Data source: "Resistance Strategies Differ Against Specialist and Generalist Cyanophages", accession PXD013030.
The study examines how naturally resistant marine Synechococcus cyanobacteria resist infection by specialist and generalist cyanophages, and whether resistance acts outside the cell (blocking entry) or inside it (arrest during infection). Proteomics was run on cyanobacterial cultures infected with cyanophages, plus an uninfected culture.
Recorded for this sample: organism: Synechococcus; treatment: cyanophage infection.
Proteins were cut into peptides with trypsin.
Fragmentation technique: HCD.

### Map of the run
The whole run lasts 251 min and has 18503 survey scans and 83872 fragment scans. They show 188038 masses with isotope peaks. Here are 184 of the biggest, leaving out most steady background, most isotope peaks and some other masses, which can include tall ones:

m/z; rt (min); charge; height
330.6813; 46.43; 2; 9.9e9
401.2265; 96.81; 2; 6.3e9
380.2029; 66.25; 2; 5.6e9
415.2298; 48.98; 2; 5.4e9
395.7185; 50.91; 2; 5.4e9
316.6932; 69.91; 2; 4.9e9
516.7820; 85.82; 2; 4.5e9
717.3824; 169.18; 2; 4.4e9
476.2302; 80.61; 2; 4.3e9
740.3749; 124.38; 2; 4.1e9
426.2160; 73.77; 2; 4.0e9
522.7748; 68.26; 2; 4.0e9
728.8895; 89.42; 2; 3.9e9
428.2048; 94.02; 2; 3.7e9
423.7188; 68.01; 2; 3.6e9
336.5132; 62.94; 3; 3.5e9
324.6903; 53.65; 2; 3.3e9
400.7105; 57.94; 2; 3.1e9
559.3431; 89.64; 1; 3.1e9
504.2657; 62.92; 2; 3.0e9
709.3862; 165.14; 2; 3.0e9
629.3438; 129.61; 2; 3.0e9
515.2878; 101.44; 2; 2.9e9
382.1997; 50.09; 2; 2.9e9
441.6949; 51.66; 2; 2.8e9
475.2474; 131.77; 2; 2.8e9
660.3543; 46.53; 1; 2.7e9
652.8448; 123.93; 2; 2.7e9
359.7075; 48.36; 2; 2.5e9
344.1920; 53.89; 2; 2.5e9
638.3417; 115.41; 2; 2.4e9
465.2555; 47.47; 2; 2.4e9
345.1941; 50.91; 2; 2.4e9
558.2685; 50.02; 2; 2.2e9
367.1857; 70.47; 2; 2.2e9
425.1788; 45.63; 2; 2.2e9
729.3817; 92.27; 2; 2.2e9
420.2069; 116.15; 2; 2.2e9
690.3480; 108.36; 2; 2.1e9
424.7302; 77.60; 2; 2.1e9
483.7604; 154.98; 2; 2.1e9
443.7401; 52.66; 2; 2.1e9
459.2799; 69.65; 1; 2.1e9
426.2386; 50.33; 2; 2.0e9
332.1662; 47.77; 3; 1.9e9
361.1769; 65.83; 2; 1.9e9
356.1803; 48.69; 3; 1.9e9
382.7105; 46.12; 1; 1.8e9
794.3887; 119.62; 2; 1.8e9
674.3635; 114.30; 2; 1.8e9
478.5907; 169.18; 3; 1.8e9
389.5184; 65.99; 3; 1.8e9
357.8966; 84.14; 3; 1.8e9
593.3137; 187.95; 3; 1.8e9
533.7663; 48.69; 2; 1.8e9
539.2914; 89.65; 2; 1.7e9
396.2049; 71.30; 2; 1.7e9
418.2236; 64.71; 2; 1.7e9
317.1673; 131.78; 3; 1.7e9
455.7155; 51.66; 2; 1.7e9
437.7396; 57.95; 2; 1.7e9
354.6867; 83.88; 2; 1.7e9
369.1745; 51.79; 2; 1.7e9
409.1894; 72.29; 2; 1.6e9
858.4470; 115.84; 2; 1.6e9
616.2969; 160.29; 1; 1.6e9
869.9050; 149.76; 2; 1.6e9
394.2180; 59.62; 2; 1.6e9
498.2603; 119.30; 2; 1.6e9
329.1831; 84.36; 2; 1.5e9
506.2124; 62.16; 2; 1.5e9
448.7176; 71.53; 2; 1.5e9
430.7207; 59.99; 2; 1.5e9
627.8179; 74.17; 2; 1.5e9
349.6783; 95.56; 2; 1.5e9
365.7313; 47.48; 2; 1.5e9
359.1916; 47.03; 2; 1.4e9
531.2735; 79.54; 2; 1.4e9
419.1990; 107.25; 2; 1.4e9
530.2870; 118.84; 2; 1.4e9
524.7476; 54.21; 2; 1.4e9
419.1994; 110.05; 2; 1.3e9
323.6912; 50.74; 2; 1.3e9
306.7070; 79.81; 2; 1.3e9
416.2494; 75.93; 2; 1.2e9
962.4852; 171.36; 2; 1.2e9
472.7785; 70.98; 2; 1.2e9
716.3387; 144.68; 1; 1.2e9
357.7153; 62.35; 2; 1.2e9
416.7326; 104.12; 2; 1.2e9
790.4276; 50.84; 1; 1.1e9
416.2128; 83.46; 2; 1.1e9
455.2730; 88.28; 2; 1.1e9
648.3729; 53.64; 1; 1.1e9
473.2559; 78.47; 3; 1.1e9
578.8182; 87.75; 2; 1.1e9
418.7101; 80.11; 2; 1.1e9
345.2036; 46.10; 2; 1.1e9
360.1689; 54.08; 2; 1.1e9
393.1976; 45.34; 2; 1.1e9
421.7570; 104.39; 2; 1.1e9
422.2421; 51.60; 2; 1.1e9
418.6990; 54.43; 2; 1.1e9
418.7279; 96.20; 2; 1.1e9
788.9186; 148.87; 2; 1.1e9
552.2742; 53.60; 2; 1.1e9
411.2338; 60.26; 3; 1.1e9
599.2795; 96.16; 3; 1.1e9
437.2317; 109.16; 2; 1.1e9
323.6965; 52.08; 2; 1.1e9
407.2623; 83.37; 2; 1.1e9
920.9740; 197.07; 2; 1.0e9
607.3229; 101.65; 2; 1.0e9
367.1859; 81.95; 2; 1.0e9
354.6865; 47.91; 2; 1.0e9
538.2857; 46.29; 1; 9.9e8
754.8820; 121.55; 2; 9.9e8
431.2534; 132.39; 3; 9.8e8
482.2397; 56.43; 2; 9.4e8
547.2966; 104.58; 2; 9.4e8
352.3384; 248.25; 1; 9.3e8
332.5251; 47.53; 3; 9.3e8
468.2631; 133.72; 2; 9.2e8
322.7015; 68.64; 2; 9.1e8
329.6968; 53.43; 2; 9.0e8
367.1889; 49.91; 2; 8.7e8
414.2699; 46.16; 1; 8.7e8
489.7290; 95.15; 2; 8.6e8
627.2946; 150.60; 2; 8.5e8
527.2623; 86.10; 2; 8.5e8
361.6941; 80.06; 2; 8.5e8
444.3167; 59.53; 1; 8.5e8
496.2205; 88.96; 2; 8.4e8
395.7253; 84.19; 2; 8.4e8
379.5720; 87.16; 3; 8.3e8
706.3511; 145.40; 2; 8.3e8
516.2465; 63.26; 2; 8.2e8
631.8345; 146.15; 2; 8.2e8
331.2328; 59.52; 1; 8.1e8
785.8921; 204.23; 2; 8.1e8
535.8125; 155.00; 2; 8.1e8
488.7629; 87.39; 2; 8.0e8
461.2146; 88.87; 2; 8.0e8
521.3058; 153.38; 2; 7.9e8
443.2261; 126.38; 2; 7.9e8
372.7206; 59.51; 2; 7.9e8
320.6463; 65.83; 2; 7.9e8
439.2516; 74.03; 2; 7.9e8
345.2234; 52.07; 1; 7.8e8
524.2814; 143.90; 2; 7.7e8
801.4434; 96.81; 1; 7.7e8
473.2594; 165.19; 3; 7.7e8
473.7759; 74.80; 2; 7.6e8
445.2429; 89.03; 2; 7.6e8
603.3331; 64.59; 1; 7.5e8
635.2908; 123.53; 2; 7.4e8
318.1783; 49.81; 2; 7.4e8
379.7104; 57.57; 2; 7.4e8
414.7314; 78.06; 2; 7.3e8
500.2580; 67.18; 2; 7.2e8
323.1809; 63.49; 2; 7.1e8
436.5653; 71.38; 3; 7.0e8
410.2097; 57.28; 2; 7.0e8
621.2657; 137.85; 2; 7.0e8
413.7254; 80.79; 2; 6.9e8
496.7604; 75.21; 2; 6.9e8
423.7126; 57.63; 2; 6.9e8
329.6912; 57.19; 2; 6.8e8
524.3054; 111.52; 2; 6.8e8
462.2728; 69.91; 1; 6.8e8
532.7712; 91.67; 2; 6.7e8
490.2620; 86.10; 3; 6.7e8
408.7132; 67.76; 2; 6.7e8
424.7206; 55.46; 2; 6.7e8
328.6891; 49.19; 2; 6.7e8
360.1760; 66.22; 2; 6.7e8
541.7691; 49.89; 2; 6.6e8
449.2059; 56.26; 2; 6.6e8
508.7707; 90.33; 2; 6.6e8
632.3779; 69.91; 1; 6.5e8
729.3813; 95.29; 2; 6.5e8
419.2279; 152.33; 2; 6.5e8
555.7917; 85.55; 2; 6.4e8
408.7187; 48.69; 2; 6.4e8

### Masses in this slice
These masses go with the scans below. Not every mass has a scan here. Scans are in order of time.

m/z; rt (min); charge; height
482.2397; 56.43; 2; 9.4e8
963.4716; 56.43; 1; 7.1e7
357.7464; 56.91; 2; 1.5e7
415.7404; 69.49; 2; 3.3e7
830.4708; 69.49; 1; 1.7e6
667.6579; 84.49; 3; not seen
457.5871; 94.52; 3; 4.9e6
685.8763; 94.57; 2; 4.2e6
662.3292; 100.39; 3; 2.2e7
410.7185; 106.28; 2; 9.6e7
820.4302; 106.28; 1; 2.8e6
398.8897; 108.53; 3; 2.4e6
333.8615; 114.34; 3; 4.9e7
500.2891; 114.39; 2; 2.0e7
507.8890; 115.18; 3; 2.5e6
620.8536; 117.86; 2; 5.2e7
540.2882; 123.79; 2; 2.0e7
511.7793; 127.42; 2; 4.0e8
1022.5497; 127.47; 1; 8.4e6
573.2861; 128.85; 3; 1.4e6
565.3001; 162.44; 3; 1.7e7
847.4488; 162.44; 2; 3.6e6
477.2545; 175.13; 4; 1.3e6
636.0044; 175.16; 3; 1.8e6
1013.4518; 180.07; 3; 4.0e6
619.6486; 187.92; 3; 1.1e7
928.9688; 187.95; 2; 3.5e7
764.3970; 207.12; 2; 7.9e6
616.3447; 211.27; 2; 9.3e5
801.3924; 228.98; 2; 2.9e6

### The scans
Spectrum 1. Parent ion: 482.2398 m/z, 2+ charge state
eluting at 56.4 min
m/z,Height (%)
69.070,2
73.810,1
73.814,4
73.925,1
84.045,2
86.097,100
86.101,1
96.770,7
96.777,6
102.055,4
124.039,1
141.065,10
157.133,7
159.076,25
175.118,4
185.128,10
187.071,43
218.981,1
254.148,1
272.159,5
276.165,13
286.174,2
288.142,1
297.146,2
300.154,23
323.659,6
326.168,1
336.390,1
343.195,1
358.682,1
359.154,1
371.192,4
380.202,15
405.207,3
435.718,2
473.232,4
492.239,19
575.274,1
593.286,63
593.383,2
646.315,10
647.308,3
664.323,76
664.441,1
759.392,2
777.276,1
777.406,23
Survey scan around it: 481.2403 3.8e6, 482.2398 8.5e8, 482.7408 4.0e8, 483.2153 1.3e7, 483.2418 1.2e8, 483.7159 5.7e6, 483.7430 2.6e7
Matches:
1. GEIATSETR - secure, 99%
Marked peaks:
m/z 84.05: imm(E-H2O)
m/z 86.10: imm(L/I)
m/z 102.06: imm(E)
m/z 157.13: int IA-CO
m/z 159.08: a2
m/z 175.12: y1
m/z 185.13: int IA
m/z 187.07: b2
m/z 272.16: a3
m/z 276.17: y2
m/z 286.17: int IAT
m/z 288.14: y5-H2O++
m/z 297.15: y5++
m/z 300.15: b3
m/z 323.66: y6-H2O++
m/z 343.20: a4
m/z 371.19: b4
m/z 380.20: y7-H2O++
m/z 405.21: y3
m/z 473.23: prec-H2O++
m/z 492.24: y4
m/z 575.27: y5-H2O
m/z 593.29: y5
m/z 646.32: y6-H2O
m/z 664.32: y6
m/z 759.39: y7-H2O
m/z 777.41: y7

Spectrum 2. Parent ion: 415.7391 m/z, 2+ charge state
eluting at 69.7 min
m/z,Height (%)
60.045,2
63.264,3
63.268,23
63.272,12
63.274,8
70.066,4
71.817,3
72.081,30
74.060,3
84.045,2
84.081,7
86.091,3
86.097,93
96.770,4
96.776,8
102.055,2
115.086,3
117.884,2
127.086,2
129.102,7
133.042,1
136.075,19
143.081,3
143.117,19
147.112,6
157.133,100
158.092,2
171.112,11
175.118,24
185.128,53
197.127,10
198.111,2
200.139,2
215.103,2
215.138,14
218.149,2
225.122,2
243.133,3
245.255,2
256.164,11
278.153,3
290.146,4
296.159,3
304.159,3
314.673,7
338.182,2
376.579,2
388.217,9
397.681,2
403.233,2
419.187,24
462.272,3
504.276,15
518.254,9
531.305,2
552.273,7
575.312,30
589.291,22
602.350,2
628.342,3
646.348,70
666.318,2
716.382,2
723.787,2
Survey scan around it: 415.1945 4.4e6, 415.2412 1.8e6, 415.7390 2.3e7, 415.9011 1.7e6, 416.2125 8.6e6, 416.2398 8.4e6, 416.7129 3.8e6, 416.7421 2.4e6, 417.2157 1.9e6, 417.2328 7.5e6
Matches:
1. ALAATVER - secure, 99%
Marked peaks:
m/z 72.08: imm(V)
m/z 74.06: imm(T)
m/z 84.05: imm(E-H2O)
m/z 86.10: imm(L/I)
m/z 102.06: imm(E)
m/z 115.09: int AA-CO
m/z 143.08: int AA
m/z 157.13: a2
m/z 158.09: y1-NH3
m/z 175.12: y1
m/z 185.13: b2
m/z 256.16: b3
m/z 304.16: y2
m/z 314.67: y6-H2O++
m/z 403.23: y3
m/z 504.28: y4
m/z 575.31: y5
m/z 628.34: y6-H2O
m/z 646.35: y6

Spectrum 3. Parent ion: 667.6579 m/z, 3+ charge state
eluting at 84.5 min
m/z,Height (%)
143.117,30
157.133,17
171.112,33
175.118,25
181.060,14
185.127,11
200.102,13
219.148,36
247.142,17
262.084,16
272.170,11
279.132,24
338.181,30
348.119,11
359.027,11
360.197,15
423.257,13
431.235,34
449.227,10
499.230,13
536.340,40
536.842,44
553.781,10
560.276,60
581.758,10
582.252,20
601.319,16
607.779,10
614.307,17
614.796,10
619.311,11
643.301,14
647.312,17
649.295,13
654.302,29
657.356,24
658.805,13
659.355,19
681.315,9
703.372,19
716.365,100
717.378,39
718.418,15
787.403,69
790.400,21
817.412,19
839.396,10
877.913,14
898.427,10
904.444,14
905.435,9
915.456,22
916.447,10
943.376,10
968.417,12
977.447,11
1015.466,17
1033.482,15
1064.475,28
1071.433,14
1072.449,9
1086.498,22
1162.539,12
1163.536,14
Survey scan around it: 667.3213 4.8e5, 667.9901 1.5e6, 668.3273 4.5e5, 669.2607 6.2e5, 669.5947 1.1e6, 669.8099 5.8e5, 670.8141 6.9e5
Matches:
1. FVASHPM(ox)AGTAQAGVEAGQR - secure, 99%
Marked peaks:
m/z 175.12: y1
m/z 219.15: a2
m/z 247.14: b2
m/z 360.20: y3
m/z 431.24: y4
m/z 449.23: y9-H2O++
m/z 499.23: b10-H2O++
m/z 560.28: y5
m/z 607.78: b12++
m/z 643.30: b13++
m/z 716.37: y7
m/z 787.40: y8
m/z 877.91: y18++
m/z 898.43: y9-NH3
m/z 915.46: y9
m/z 1015.47: b10
m/z 1086.50: b11

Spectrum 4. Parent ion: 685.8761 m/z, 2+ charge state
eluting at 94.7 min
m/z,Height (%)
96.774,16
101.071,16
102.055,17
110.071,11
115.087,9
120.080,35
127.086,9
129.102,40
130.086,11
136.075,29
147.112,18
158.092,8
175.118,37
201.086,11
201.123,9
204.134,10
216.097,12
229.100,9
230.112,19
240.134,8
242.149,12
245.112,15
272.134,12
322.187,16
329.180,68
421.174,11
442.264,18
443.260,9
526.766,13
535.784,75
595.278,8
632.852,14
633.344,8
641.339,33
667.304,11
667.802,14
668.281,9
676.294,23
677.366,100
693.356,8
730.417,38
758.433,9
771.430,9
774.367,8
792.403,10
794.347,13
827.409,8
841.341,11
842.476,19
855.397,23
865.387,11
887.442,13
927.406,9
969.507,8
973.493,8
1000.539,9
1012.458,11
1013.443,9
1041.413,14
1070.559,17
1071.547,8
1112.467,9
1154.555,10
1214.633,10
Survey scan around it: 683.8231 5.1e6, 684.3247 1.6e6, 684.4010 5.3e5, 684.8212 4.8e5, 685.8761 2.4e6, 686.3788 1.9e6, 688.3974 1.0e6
Matches:
1. RLQQDSIQLGGR - probable, 90%
Marked peaks:
m/z 101.07: imm(Q)
m/z 158.09: y1-NH3
m/z 175.12: y1
m/z 272.13: y3-NH3
m/z 329.18: int SIQ
m/z 442.26: int SIQL
m/z 641.34: b5
m/z 677.37: prec-NH3++
m/z 730.42: y7
m/z 969.51: b8
m/z 973.49: y9
m/z 1214.63: y11

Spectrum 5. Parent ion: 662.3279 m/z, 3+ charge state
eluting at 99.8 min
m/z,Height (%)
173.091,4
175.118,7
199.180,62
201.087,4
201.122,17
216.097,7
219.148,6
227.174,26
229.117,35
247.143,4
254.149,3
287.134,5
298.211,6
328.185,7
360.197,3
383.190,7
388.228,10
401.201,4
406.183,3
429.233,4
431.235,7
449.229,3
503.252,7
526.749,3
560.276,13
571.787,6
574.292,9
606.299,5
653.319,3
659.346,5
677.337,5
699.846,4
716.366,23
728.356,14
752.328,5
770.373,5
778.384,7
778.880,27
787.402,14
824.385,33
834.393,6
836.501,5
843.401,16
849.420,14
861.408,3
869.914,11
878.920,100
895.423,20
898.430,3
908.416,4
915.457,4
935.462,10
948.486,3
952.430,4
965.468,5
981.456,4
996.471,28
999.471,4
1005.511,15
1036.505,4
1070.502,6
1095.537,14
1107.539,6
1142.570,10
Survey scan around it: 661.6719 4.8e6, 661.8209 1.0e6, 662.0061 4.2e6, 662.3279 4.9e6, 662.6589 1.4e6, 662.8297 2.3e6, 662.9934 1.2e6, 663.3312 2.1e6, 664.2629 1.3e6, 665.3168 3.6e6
Relative to scan 3, the neutral mass is about 15.99 Da lighter. Recurring here: scan 3's b2, y1, y3, y4, y5, y7, y8 and y9. Shifted by that mass, divided by the ion's charge: scan 3's b10 to 999.47, b11 to 1070.50, y18++ to 869.91.
Matches:
1. FVASHPMAGTAQAGVEAGQR - secure, 99%
Marked peaks:
m/z 175.12: y1
m/z 219.15: a2
m/z 247.14: b2
m/z 360.20: y3
m/z 431.24: y4
m/z 449.23: y9-H2O++
m/z 526.75: b11-H2O++
m/z 560.28: y5
m/z 659.35: y6
m/z 716.37: y7
m/z 787.40: y8
m/z 834.39: y17++
m/z 861.41: y18-NH3++
m/z 869.91: y18++
m/z 915.46: y9
m/z 981.46: b10-H2O
m/z 999.47: b10
m/z 1070.50: b11

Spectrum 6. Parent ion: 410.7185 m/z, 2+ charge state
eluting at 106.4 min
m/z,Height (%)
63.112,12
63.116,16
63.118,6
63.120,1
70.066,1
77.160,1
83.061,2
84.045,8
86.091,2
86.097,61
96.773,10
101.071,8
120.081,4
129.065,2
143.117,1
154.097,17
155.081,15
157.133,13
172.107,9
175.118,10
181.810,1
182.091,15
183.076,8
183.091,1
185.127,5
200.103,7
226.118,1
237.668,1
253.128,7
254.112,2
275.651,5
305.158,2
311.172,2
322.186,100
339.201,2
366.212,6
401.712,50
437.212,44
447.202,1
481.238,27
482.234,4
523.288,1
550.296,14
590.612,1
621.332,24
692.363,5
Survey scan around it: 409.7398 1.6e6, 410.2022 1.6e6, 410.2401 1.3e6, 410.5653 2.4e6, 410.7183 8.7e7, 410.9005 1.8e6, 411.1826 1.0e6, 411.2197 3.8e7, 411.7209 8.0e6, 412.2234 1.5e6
Matches:
1. QAALDFR - secure, 99%
Marked peaks:
m/z 84.05: imm(Q-NH3)
m/z 86.10: imm(L/I)
m/z 101.07: a1
m/z 120.08: imm(F)
m/z 157.13: int AL-CO
m/z 172.11: a2
m/z 175.12: y1
m/z 182.09: b2-H2O
m/z 183.08: b2-NH3
m/z 185.13: int AL
m/z 200.10: b2
m/z 253.13: b3-H2O
m/z 254.11: b3-NH3
m/z 275.65: y4++
m/z 305.16: y2-NH3
m/z 311.17: y5++
m/z 322.19: y2
m/z 366.21: b4-H2O
m/z 401.71: prec-H2O++
m/z 437.21: y3
m/z 481.24: b5-H2O
m/z 550.30: y4
m/z 621.33: y5
m/z 692.36: y6

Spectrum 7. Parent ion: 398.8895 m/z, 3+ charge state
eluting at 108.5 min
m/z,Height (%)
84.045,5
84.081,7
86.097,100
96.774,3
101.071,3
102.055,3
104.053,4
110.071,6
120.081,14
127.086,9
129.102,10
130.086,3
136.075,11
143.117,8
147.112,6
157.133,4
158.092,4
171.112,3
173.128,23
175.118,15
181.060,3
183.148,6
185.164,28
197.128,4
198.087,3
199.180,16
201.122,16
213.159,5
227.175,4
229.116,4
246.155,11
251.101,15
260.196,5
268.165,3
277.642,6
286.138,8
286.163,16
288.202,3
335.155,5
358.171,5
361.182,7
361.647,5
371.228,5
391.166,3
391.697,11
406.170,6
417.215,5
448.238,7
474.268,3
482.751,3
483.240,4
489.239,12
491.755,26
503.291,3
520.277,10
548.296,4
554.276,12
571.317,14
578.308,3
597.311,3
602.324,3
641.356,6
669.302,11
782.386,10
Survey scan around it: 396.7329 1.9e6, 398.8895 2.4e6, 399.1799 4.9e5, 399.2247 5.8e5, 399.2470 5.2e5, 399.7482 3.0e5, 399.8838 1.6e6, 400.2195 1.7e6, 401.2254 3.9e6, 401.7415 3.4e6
Matches:
1. VISLLDHQNR - secure, 99%
Marked peaks:
m/z 84.05: imm(Q-NH3)
m/z 86.10: imm(L/I)
m/z 101.07: imm(Q)
m/z 110.07: imm(H)
m/z 158.09: y1-NH3
m/z 173.13: int IS-CO
m/z 175.12: y1
m/z 185.16: a2
m/z 199.18: int LL-CO
m/z 201.12: int IS
m/z 213.16: b2
m/z 227.18: int LL
m/z 229.12: int LD
m/z 277.64: y4++
m/z 335.16: y5++
m/z 391.70: y6++
m/z 417.22: y3
m/z 448.24: y7++
m/z 482.75: y8-H2O++
m/z 483.24: y8-NH3++
m/z 491.76: y8++
m/z 548.30: y9++
m/z 554.28: y4
m/z 669.30: y5
m/z 782.39: y6

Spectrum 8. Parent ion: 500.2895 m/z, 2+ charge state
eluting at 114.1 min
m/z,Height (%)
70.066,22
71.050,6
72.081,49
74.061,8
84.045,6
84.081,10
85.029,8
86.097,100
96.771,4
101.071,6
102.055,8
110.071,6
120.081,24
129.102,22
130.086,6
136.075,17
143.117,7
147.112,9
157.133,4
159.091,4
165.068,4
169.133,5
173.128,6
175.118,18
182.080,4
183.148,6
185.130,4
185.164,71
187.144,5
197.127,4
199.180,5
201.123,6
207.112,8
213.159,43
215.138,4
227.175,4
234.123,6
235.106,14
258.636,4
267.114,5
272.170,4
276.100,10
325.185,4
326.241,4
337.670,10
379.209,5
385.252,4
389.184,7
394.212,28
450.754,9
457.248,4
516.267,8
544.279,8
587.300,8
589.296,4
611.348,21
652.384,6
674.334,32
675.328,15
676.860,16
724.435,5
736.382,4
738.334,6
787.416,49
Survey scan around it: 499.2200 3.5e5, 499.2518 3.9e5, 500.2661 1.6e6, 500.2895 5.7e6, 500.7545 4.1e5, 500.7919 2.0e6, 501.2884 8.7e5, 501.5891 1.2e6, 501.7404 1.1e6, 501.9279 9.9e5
Matches:
1. VILSAHFGR - secure, 99%
Marked peaks:
m/z 72.08: imm(V)
m/z 86.10: imm(L/I)
m/z 110.07: imm(H)
m/z 120.08: imm(F)
m/z 173.13: int LS-CO
m/z 175.12: y1
m/z 185.16: a2
m/z 199.18: int IL-CO
m/z 201.12: int LS
m/z 213.16: b2
m/z 227.18: int IL
m/z 258.64: y4++
m/z 326.24: b3
m/z 337.67: y6++
m/z 379.21: y3
m/z 394.21: y7++
m/z 450.75: y8++
m/z 516.27: y4
m/z 587.30: y5
m/z 674.33: y6
m/z 787.42: y7

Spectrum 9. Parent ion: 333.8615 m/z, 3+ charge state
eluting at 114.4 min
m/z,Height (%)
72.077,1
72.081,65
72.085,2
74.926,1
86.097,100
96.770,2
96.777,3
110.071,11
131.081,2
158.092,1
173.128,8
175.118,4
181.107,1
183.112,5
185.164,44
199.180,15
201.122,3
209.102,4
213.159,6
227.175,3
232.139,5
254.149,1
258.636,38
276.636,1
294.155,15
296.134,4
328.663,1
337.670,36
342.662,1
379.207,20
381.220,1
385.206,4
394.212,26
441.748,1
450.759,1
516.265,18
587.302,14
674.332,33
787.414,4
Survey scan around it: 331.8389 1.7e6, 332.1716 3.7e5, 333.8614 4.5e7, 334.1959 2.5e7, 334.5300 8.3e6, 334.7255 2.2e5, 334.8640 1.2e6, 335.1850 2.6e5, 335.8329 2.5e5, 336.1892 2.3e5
Same neutral mass as scan 8, in a different charge state and at about the same time. Recurring here: that scan's y4, y4++, y5, y6, y6++, y7, y7++ and y8++.
Matches:
1. VILSAHFGR - secure, 99%
Marked peaks:
m/z 72.08: imm(V)
m/z 86.10: imm(L/I)
m/z 110.07: imm(H)
m/z 158.09: y1-NH3
m/z 173.13: int LS-CO
m/z 175.12: y1
m/z 181.11: int AH-CO
m/z 183.11: int LS-H2O
m/z 185.16: a2
m/z 199.18: int IL-CO
m/z 201.12: int LS
m/z 209.10: int AH
m/z 213.16: b2
m/z 227.18: int IL
m/z 232.14: y2
m/z 258.64: y4++
m/z 294.16: y5++
m/z 296.13: int SAH
m/z 328.66: y6-H2O++
m/z 337.67: y6++
m/z 379.21: y3
m/z 385.21: y7-H2O++
m/z 394.21: y7++
m/z 441.75: y8-H2O++
m/z 450.76: y8++
m/z 516.27: y4
m/z 587.30: y5
m/z 674.33: y6
m/z 787.41: y7

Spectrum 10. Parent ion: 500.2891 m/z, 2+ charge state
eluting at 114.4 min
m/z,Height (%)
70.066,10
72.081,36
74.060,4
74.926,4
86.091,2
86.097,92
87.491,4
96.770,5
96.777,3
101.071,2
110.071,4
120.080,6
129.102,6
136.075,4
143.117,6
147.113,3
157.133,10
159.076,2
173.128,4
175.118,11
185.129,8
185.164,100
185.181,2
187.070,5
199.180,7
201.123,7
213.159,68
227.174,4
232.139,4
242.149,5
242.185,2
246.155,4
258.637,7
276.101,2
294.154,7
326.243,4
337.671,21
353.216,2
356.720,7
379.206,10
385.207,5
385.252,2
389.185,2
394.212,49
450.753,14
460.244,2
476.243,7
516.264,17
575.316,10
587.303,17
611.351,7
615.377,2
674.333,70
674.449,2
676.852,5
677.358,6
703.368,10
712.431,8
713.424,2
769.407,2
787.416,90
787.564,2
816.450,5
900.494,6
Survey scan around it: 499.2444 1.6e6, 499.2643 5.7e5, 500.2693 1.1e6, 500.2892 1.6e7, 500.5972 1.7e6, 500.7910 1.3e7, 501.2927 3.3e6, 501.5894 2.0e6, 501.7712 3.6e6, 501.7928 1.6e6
The same precursor as scan 8 and at about the same time. Shared peaks include that scan's y4, y4++, y5, y6, y6++, y7, y7++ and y8++.
Matches:
1. VILSAHFGR - secure, 99%
Marked peaks:
m/z 72.08: imm(V)
m/z 86.10: imm(L/I)
m/z 110.07: imm(H)
m/z 120.08: imm(F)
m/z 159.08: int SA
m/z 173.13: int LS-CO
m/z 175.12: y1
m/z 185.16: a2
m/z 199.18: int IL-CO
m/z 201.12: int LS
m/z 213.16: b2
m/z 227.17: int IL
m/z 232.14: y2
m/z 258.64: y4++
m/z 294.15: y5++
m/z 326.24: b3
m/z 337.67: y6++
m/z 379.21: y3
m/z 385.21: y7-H2O++
m/z 394.21: y7++
m/z 450.75: y8++
m/z 516.26: y4
m/z 587.30: y5
m/z 674.33: y6
m/z 769.41: y7-H2O
m/z 787.42: y7
m/z 900.49: y8

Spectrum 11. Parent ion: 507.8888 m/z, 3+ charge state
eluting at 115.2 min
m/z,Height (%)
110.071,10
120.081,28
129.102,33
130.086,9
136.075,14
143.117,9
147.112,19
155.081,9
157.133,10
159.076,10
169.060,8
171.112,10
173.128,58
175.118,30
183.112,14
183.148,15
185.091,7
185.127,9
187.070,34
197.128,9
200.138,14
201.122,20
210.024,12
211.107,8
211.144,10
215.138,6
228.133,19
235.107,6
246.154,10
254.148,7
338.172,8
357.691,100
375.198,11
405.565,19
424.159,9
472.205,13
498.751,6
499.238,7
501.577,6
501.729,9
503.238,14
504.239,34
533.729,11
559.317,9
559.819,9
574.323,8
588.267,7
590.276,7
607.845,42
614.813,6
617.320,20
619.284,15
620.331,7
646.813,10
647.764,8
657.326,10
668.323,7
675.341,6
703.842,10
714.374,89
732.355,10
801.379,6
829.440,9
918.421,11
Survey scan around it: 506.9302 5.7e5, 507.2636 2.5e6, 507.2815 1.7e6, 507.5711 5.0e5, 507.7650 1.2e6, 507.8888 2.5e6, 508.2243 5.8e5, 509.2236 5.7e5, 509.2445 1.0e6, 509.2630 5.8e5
Matches:
1. LNC(cam)SEGELFC(cam)HR - secure, 99%
Marked peaks:
m/z 110.07: imm(H)
m/z 120.08: imm(F)
m/z 175.12: y1
m/z 200.14: a2
m/z 211.11: b2-NH3
m/z 228.13: b2
m/z 472.21: y3
m/z 647.76: y10++
m/z 732.36: y5
m/z 918.42: y7

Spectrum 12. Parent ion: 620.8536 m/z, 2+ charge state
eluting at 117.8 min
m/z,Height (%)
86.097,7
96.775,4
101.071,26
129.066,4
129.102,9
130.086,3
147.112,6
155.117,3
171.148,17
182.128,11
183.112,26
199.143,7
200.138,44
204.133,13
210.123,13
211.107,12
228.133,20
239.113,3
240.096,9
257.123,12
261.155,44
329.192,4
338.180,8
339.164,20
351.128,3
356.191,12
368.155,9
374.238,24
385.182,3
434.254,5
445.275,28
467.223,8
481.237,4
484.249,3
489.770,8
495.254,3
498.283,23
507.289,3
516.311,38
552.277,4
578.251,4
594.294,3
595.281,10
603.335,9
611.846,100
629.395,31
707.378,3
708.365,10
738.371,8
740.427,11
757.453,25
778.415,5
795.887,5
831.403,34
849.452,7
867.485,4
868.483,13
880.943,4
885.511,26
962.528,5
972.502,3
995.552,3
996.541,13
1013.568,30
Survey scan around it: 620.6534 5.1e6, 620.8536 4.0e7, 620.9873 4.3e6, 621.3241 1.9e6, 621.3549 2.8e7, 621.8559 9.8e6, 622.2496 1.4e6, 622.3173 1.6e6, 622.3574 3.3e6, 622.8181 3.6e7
Matches:
1. QVQQQLAALGGK - secure, 99%
Marked peaks:
m/z 86.10: imm(L/I)
m/z 101.07: a1
m/z 129.10: y1-H2O
m/z 130.09: y1-NH3
m/z 147.11: y1
m/z 200.14: a2
m/z 204.13: y2
m/z 210.12: b2-H2O
m/z 211.11: b2-NH3
m/z 228.13: b2
m/z 257.12: int QQ
m/z 261.16: y3
m/z 338.18: b3-H2O
m/z 339.16: b3-NH3
m/z 356.19: b3
m/z 374.24: y4
m/z 385.18: int QQQ
m/z 445.28: y5
m/z 467.22: b4-NH3
m/z 484.25: b4
m/z 507.29: y10++
m/z 516.31: y6
m/z 594.29: b5-H2O
m/z 595.28: b5-NH3
m/z 611.85: prec-H2O++
m/z 629.40: y7
m/z 707.38: b6-H2O
m/z 708.37: b6-NH3
m/z 740.43: y8-NH3
m/z 757.45: y8
m/z 778.42: b7-H2O
m/z 849.45: b8-H2O
m/z 868.48: y9-NH3
m/z 885.51: y9
m/z 962.53: b9-H2O
m/z 996.54: y10-NH3
m/z 1013.57: y10

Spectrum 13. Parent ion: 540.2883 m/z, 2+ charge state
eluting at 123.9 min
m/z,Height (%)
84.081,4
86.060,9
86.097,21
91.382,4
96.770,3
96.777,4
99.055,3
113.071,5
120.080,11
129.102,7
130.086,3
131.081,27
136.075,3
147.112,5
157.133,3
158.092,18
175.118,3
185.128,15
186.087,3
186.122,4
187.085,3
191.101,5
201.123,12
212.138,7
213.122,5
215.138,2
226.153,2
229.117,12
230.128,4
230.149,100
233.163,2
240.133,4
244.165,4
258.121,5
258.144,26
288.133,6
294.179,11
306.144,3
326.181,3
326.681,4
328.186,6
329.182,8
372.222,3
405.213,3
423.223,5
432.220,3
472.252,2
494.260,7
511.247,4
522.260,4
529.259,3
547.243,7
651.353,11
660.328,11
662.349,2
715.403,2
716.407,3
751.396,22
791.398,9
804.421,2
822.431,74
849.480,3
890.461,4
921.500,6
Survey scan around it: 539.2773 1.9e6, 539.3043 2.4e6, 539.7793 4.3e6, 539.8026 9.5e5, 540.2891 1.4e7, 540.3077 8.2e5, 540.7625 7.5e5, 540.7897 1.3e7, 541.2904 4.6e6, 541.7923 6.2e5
Matches:
1. (cam)-TVAGSIAEFK - favoured, 80%
Marked peaks:
m/z 84.08: imm(K-NH3)
m/z 86.10: imm(L/I)
m/z 120.08: imm(F)
m/z 129.10: y1-H2O
m/z 130.09: y1-NH3
m/z 131.08: a1
m/z 147.11: y1
m/z 157.13: int IA-CO
m/z 185.13: int IA
m/z 201.12: int SI
m/z 230.15: a2
m/z 240.13: b2-H2O
m/z 258.14: b2
m/z 294.18: y2
m/z 329.18: b3
m/z 405.21: y3-H2O
m/z 423.22: y3
m/z 494.26: y4
m/z 751.40: y7
m/z 804.42: y8-H2O
m/z 822.43: y8
m/z 921.50: y9

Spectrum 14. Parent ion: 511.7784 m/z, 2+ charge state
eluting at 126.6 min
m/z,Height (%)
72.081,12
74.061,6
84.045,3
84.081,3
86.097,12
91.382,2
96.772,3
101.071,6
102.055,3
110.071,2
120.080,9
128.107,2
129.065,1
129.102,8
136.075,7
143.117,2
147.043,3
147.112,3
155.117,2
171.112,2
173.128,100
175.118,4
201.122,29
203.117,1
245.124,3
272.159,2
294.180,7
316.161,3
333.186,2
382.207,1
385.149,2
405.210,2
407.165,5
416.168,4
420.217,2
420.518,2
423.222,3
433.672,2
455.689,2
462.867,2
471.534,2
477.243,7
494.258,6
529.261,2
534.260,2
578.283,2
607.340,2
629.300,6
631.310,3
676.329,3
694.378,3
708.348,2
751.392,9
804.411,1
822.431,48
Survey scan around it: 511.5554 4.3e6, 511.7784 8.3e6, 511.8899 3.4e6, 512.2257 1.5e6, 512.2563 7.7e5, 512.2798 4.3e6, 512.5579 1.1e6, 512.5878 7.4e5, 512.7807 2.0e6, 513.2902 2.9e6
Matches:
1. TVAGSIAEFK - secure, 99%
Marked peaks:
m/z 72.08: imm(V)
m/z 74.06: a1
m/z 84.05: imm(E-H2O)
m/z 84.08: imm(K-NH3)
m/z 86.10: imm(L/I)
m/z 101.07: int AG-CO
m/z 102.06: imm(E)
m/z 120.08: imm(F)
m/z 129.07: int AG
m/z 129.10: y1-H2O
m/z 143.12: int VA-CO
m/z 147.11: y1
m/z 171.11: int VA
m/z 173.13: a2
m/z 201.12: b2
m/z 272.16: b3
m/z 294.18: y2
m/z 405.21: y3-H2O
m/z 423.22: y3
m/z 494.26: y4
m/z 607.34: y5
m/z 694.38: y6
m/z 751.39: y7
m/z 822.43: y8

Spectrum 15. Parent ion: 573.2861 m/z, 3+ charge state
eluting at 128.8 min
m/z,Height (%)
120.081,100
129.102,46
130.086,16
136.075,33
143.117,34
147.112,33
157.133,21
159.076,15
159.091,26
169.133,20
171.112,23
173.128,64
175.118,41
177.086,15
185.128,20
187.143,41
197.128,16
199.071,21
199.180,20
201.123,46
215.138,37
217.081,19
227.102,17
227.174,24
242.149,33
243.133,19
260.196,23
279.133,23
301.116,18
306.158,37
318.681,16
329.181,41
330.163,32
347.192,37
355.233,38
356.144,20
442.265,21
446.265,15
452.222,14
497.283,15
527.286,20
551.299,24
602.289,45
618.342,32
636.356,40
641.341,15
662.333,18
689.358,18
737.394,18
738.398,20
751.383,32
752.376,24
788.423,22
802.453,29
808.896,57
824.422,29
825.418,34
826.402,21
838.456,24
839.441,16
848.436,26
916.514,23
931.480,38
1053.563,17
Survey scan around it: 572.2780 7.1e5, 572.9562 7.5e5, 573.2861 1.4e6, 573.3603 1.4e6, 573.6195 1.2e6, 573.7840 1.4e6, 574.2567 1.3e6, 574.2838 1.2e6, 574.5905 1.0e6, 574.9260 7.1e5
Matches:
1. SIELAPEEPDPHLNR isolated at M+1 - secure, 99%
Marked peaks:
m/z 173.13: a2
m/z 175.12: y1
m/z 201.12: b2
m/z 318.68: y5++
m/z 330.16: b3
m/z 602.29: y10++
m/z 636.36: y5
m/z 751.38: y6
m/z 848.44: y7

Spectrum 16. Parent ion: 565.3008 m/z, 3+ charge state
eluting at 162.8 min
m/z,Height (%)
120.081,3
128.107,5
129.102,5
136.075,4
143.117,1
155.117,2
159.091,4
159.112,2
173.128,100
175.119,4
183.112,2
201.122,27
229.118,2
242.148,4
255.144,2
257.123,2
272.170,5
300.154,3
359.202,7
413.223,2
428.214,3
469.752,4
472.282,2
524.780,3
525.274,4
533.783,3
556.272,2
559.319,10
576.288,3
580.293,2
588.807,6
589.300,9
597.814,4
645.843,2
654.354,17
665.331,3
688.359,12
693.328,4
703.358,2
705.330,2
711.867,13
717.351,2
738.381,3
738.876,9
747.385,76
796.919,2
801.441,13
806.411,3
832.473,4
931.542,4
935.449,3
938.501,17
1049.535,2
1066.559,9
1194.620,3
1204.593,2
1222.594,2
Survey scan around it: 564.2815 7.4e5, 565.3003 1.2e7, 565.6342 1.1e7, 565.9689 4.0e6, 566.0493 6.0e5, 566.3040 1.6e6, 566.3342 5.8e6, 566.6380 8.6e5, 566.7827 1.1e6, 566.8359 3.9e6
Matches:
1. TVADIQQHLESLSPR - secure, 99%
Marked peaks:
m/z 173.13: a2
m/z 175.12: y1
m/z 183.11: b2-H2O
m/z 201.12: b2
m/z 229.12: int DI
m/z 242.15: int IQ
m/z 255.14: y2-NH3
m/z 257.12: int QQ
m/z 272.17: y2
m/z 300.15: int ADI
m/z 359.20: y3
m/z 428.21: int ADIQ
m/z 469.75: y8++
m/z 472.28: y4
m/z 524.78: y9-H2O++
m/z 525.27: y9-NH3++
m/z 533.78: y9++
m/z 559.32: y5
m/z 588.81: y10-H2O++
m/z 589.30: y10-NH3++
m/z 597.81: y10++
m/z 645.84: y11-NH3++
m/z 654.35: y11++
m/z 688.36: y6
m/z 711.87: b13++
m/z 738.38: b7-H2O
m/z 738.88: y13-NH3++
m/z 747.39: y13++
m/z 796.92: y14++
m/z 801.44: y7
m/z 938.50: y8
m/z 1049.54: y9-NH3
m/z 1066.56: y9
m/z 1194.62: y10
m/z 1204.59: b11-H2O
m/z 1222.59: b11

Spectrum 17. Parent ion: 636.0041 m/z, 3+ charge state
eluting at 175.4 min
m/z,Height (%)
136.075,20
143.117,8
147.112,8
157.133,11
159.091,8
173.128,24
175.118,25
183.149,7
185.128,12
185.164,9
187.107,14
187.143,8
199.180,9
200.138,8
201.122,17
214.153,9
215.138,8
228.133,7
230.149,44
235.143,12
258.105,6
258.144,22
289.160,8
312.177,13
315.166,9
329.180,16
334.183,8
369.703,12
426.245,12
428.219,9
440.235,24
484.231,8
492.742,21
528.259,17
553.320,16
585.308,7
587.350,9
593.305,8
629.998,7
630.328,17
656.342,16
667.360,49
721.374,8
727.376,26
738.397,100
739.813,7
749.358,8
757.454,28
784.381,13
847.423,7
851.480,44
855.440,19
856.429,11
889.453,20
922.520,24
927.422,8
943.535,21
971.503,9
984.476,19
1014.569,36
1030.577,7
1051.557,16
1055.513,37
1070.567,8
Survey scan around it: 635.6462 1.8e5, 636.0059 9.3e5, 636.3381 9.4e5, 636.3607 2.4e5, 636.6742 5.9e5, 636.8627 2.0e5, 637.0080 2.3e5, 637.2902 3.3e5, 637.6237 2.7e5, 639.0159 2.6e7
Matches:
1. KPLMDAAQEAIANLQHR - secure, 99%
Marked peaks:
m/z 157.13: int AI-CO
m/z 175.12: y1
m/z 185.13: int AI
m/z 200.14: int NL-CO
m/z 228.13: int NL
m/z 258.11: int QE
m/z 312.18: y2
m/z 334.18: y5++
m/z 369.70: y6++
m/z 426.25: y7++
m/z 428.22: b8++
m/z 440.24: y3
m/z 484.23: b9-NH3++
m/z 492.74: b9++
m/z 528.26: b10++
m/z 553.32: y4
m/z 585.31: b5
m/z 593.31: y16+++
m/z 630.00: prec-H2O+++
m/z 630.33: prec-NH3+++
m/z 656.34: b6
m/z 667.36: y5
m/z 721.37: y6-NH3
m/z 727.38: b7
m/z 738.40: y6
m/z 784.38: y14++
m/z 851.48: y7
m/z 855.44: b8
m/z 889.45: y16++
m/z 922.52: y8
m/z 984.48: b9
m/z 1051.56: y9
m/z 1055.51: b10

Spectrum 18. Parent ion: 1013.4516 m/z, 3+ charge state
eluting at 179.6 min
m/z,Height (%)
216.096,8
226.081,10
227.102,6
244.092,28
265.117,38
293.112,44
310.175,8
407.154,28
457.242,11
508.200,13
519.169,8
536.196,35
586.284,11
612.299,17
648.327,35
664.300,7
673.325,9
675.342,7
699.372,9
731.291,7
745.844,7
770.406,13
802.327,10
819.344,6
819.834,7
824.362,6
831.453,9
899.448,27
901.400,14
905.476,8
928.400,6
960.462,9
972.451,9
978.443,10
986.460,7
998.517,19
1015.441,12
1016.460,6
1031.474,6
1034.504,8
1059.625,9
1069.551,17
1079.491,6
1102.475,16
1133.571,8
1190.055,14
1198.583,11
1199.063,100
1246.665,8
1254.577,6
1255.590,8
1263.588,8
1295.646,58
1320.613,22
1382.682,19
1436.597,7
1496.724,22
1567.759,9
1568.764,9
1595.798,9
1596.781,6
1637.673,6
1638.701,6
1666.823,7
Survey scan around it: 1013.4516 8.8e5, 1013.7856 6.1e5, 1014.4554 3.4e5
Matches: no confident match

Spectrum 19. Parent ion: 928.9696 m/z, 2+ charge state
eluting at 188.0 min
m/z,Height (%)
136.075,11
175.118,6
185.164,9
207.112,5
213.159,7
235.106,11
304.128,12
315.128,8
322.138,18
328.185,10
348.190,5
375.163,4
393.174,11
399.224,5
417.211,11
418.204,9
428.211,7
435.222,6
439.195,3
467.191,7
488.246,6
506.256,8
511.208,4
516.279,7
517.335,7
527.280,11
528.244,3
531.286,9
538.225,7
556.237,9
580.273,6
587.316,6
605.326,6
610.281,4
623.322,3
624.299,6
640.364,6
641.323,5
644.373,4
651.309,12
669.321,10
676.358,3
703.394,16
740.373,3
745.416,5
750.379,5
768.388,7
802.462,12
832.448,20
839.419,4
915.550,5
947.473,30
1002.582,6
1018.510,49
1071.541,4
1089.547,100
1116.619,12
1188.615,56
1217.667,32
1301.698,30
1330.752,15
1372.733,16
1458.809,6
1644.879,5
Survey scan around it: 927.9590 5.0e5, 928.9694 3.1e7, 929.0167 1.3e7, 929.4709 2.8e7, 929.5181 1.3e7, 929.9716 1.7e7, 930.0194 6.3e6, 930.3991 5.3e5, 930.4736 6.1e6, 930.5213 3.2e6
Matches:
1. YASYALVAADSTILNER - secure, 99%
Marked peaks:
m/z 136.08: imm(Y)
m/z 175.12: y1
m/z 185.16: int LV-CO
m/z 207.11: a2
m/z 213.16: int LV
m/z 235.11: b2
m/z 304.13: b3-H2O
m/z 322.14: b3
m/z 348.19: int YAL
m/z 393.17: int ASYA
m/z 418.20: y3
m/z 435.22: int SYAL
m/z 467.19: b4-H2O
m/z 528.24: a5
m/z 531.29: y4
m/z 538.23: b5-H2O
m/z 556.24: b5
m/z 641.32: a6
m/z 644.37: y5
m/z 651.31: b6-H2O
m/z 669.32: b6
m/z 745.42: y6
m/z 750.38: b7-H2O
m/z 768.39: b7
m/z 832.45: y7
m/z 839.42: b8
m/z 947.47: y8
m/z 1018.51: y9
m/z 1071.54: y10-H2O
m/z 1089.55: y10
m/z 1188.62: y11
m/z 1301.70: y12
m/z 1372.73: y13

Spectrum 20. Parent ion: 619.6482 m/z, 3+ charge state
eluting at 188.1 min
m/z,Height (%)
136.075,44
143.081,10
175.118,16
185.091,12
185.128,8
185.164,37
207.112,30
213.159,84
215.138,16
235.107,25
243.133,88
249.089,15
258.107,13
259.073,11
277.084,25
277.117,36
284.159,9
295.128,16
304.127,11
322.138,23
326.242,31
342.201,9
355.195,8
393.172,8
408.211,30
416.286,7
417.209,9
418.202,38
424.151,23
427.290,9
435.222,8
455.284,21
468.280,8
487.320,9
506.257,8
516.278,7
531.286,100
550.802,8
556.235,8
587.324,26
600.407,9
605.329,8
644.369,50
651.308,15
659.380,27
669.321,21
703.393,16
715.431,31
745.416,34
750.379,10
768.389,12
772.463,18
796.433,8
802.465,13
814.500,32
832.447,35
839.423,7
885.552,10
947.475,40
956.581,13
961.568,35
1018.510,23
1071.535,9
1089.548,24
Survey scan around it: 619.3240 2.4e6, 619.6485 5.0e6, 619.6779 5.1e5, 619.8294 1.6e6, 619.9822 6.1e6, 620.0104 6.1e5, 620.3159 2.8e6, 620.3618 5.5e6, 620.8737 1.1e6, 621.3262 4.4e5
Same neutral mass as scan 19, at another charge and at about the same time. The peaks in common include that scan's y3, y4, y5, y6, y7, y8, y9 and y10.
Matches:
1. YASYALVAADSTILNER - secure, 99%
Marked peaks:
m/z 136.08: imm(Y)
m/z 143.08: int AA
m/z 175.12: y1
m/z 185.13: int AL
m/z 185.16: int LV-CO
m/z 207.11: a2
m/z 213.16: int LV
m/z 215.14: int TI
m/z 235.11: b2
m/z 258.11: int AAD
m/z 304.13: b3-H2O
m/z 322.14: b3
m/z 393.17: int ASYA
m/z 408.21: y7-NH3++
m/z 418.20: y3
m/z 435.22: int SYAL
m/z 531.29: y4
m/z 556.24: b5
m/z 644.37: y5
m/z 651.31: b6-H2O
m/z 669.32: b6
m/z 745.42: y6
m/z 750.38: b7-H2O
m/z 768.39: b7
m/z 832.45: y7
m/z 839.42: b8
m/z 947.48: y8
m/z 1018.51: y9
m/z 1071.54: y10-H2O
m/z 1089.55: y10

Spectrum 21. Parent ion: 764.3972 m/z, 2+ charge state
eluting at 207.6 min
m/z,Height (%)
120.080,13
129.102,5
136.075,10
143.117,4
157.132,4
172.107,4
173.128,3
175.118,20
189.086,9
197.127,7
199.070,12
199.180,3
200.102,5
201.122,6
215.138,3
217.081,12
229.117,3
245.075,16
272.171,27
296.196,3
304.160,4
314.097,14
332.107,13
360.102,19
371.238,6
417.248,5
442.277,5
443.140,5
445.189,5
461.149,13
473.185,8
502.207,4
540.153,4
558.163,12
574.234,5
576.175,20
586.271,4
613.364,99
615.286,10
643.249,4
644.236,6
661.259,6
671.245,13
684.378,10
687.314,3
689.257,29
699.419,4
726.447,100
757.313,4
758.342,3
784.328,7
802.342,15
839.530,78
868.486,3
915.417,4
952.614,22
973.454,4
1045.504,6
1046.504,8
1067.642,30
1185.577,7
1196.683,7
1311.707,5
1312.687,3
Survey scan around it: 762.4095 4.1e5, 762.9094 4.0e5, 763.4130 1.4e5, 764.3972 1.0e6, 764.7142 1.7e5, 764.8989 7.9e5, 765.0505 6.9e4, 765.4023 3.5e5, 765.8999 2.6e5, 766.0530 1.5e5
Matches:
1. DTDEDLILPVLER - secure, 99%
Marked peaks:
m/z 175.12: y1
m/z 189.09: a2
m/z 197.13: int PV
m/z 199.07: b2-H2O
m/z 201.12: int DL-CO
m/z 217.08: b2
m/z 229.12: int DL
m/z 245.08: int DE
m/z 304.16: y2
m/z 314.10: b3-H2O
m/z 332.11: b3
m/z 360.10: int DED
m/z 417.25: y3
m/z 443.14: b4-H2O
m/z 461.15: b4
m/z 473.19: int DEDL
m/z 558.16: b5-H2O
m/z 576.18: b5
m/z 613.36: y5
m/z 661.26: a6
m/z 671.25: b6-H2O
m/z 689.26: b6
m/z 726.45: y6
m/z 784.33: b7-H2O
m/z 802.34: b7
m/z 839.53: y7
m/z 952.61: y8
m/z 1067.64: y9
m/z 1196.68: y10
m/z 1311.71: y11

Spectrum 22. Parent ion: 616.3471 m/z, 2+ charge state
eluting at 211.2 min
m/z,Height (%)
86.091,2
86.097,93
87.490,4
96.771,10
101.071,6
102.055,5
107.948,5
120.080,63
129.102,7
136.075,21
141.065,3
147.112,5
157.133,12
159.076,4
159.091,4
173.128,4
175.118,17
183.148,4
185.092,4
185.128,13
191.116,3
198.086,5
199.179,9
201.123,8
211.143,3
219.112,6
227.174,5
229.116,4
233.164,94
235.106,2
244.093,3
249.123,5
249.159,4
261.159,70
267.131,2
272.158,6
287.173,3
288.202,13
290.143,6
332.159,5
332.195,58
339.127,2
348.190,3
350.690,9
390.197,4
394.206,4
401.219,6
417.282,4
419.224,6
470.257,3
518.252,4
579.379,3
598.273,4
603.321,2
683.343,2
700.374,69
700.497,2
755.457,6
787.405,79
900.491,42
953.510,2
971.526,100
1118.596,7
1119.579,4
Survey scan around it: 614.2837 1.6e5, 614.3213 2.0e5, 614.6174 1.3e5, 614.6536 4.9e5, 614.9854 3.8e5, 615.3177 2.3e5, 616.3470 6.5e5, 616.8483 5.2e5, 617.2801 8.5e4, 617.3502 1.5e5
Matches:
1. LFALSPWELR - secure, 99%
Marked peaks:
m/z 86.10: imm(L/I)
m/z 102.06: imm(E)
m/z 120.08: imm(F)
m/z 157.13: int AL-CO
m/z 159.09: imm(W)
m/z 173.13: int LS-CO
m/z 175.12: y1
m/z 185.09: int SP
m/z 185.13: int AL
m/z 191.12: int FA-CO
m/z 201.12: int LS
m/z 219.11: int FA
m/z 233.16: a2
m/z 261.16: b2
m/z 272.16: int ALS
m/z 288.20: y2
m/z 332.20: b3
m/z 350.69: y5++
m/z 394.21: y6++
m/z 419.22: int FALS
m/z 603.32: y4
m/z 683.34: y5-NH3
m/z 700.37: y5
m/z 787.41: y6
m/z 900.49: y7
m/z 953.51: y8-H2O
m/z 971.53: y8
m/z 1118.60: y9

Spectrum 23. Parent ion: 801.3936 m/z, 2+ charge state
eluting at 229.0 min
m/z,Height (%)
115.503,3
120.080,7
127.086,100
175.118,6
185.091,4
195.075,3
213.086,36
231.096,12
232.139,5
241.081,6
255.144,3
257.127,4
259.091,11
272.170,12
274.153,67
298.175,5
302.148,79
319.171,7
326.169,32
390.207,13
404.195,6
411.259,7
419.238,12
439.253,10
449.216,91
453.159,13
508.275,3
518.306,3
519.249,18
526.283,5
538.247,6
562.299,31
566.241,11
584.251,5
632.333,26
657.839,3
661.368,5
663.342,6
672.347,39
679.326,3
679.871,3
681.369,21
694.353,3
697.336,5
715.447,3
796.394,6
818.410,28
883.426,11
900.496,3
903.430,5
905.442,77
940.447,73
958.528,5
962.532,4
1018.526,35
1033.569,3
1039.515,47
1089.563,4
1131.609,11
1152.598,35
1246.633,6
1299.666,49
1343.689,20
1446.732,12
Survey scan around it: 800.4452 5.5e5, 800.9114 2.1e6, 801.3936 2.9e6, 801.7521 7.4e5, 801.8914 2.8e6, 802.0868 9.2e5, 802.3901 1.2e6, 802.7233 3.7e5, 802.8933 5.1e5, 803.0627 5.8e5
Matches:
1. EEPDLLSWLEASGR - secure, 99%
Marked peaks:
m/z 175.12: y1
m/z 231.10: a2
m/z 232.14: y2
m/z 241.08: b2-H2O
m/z 259.09: b2
m/z 319.17: y3
m/z 326.17: int PDL
m/z 390.21: y4
m/z 439.25: int PDLL
m/z 453.16: b4-H2O
m/z 519.25: y5
m/z 526.28: int PDLLS
m/z 566.24: b5-H2O
m/z 584.25: b5
m/z 632.33: y6
m/z 663.34: y12-H2O++
m/z 672.35: y12++
m/z 679.33: b6-H2O
m/z 697.34: b6
m/z 818.41: y7
m/z 905.44: y8
m/z 1018.53: y9
m/z 1131.61: y10
m/z 1246.63: y11
m/z 1343.69: y12

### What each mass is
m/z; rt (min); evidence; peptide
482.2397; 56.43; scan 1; GEIATSETR
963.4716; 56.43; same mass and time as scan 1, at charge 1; GEIATSETR
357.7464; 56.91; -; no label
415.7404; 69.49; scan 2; ALAATVER
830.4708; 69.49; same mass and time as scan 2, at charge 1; ALAATVER
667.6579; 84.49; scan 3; FVASHPM(ox)AGTAQAGVEAGQR
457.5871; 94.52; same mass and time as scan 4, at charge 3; RLQQDSIQLGGR
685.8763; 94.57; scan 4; RLQQDSIQLGGR
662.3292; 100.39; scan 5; FVASHPMAGTAQAGVEAGQR
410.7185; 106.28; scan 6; QAALDFR
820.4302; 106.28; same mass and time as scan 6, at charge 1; QAALDFR
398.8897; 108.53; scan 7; VISLLDHQNR
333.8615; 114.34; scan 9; VILSAHFGR
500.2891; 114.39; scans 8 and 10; VILSAHFGR
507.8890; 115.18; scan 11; LNC(cam)SEGELFC(cam)HR
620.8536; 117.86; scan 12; QVQQQLAALGGK
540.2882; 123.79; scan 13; (cam)-TVAGSIAEFK (uncertain)
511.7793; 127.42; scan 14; TVAGSIAEFK
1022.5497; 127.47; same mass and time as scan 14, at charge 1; TVAGSIAEFK
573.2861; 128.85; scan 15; SIELAPEEPDPHLNR isolated at M+1
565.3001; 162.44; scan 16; TVADIQQHLESLSPR
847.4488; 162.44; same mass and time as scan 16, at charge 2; TVADIQQHLESLSPR
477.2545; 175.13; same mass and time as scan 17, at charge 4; KPLMDAAQEAIANLQHR
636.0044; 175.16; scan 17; KPLMDAAQEAIANLQHR
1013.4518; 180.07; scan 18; no label
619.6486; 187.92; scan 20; YASYALVAADSTILNER
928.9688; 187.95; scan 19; YASYALVAADSTILNER
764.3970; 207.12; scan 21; DTDEDLILPVLER
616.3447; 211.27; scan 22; LFALSPWELR
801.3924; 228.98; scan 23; EEPDLLSWLEASGR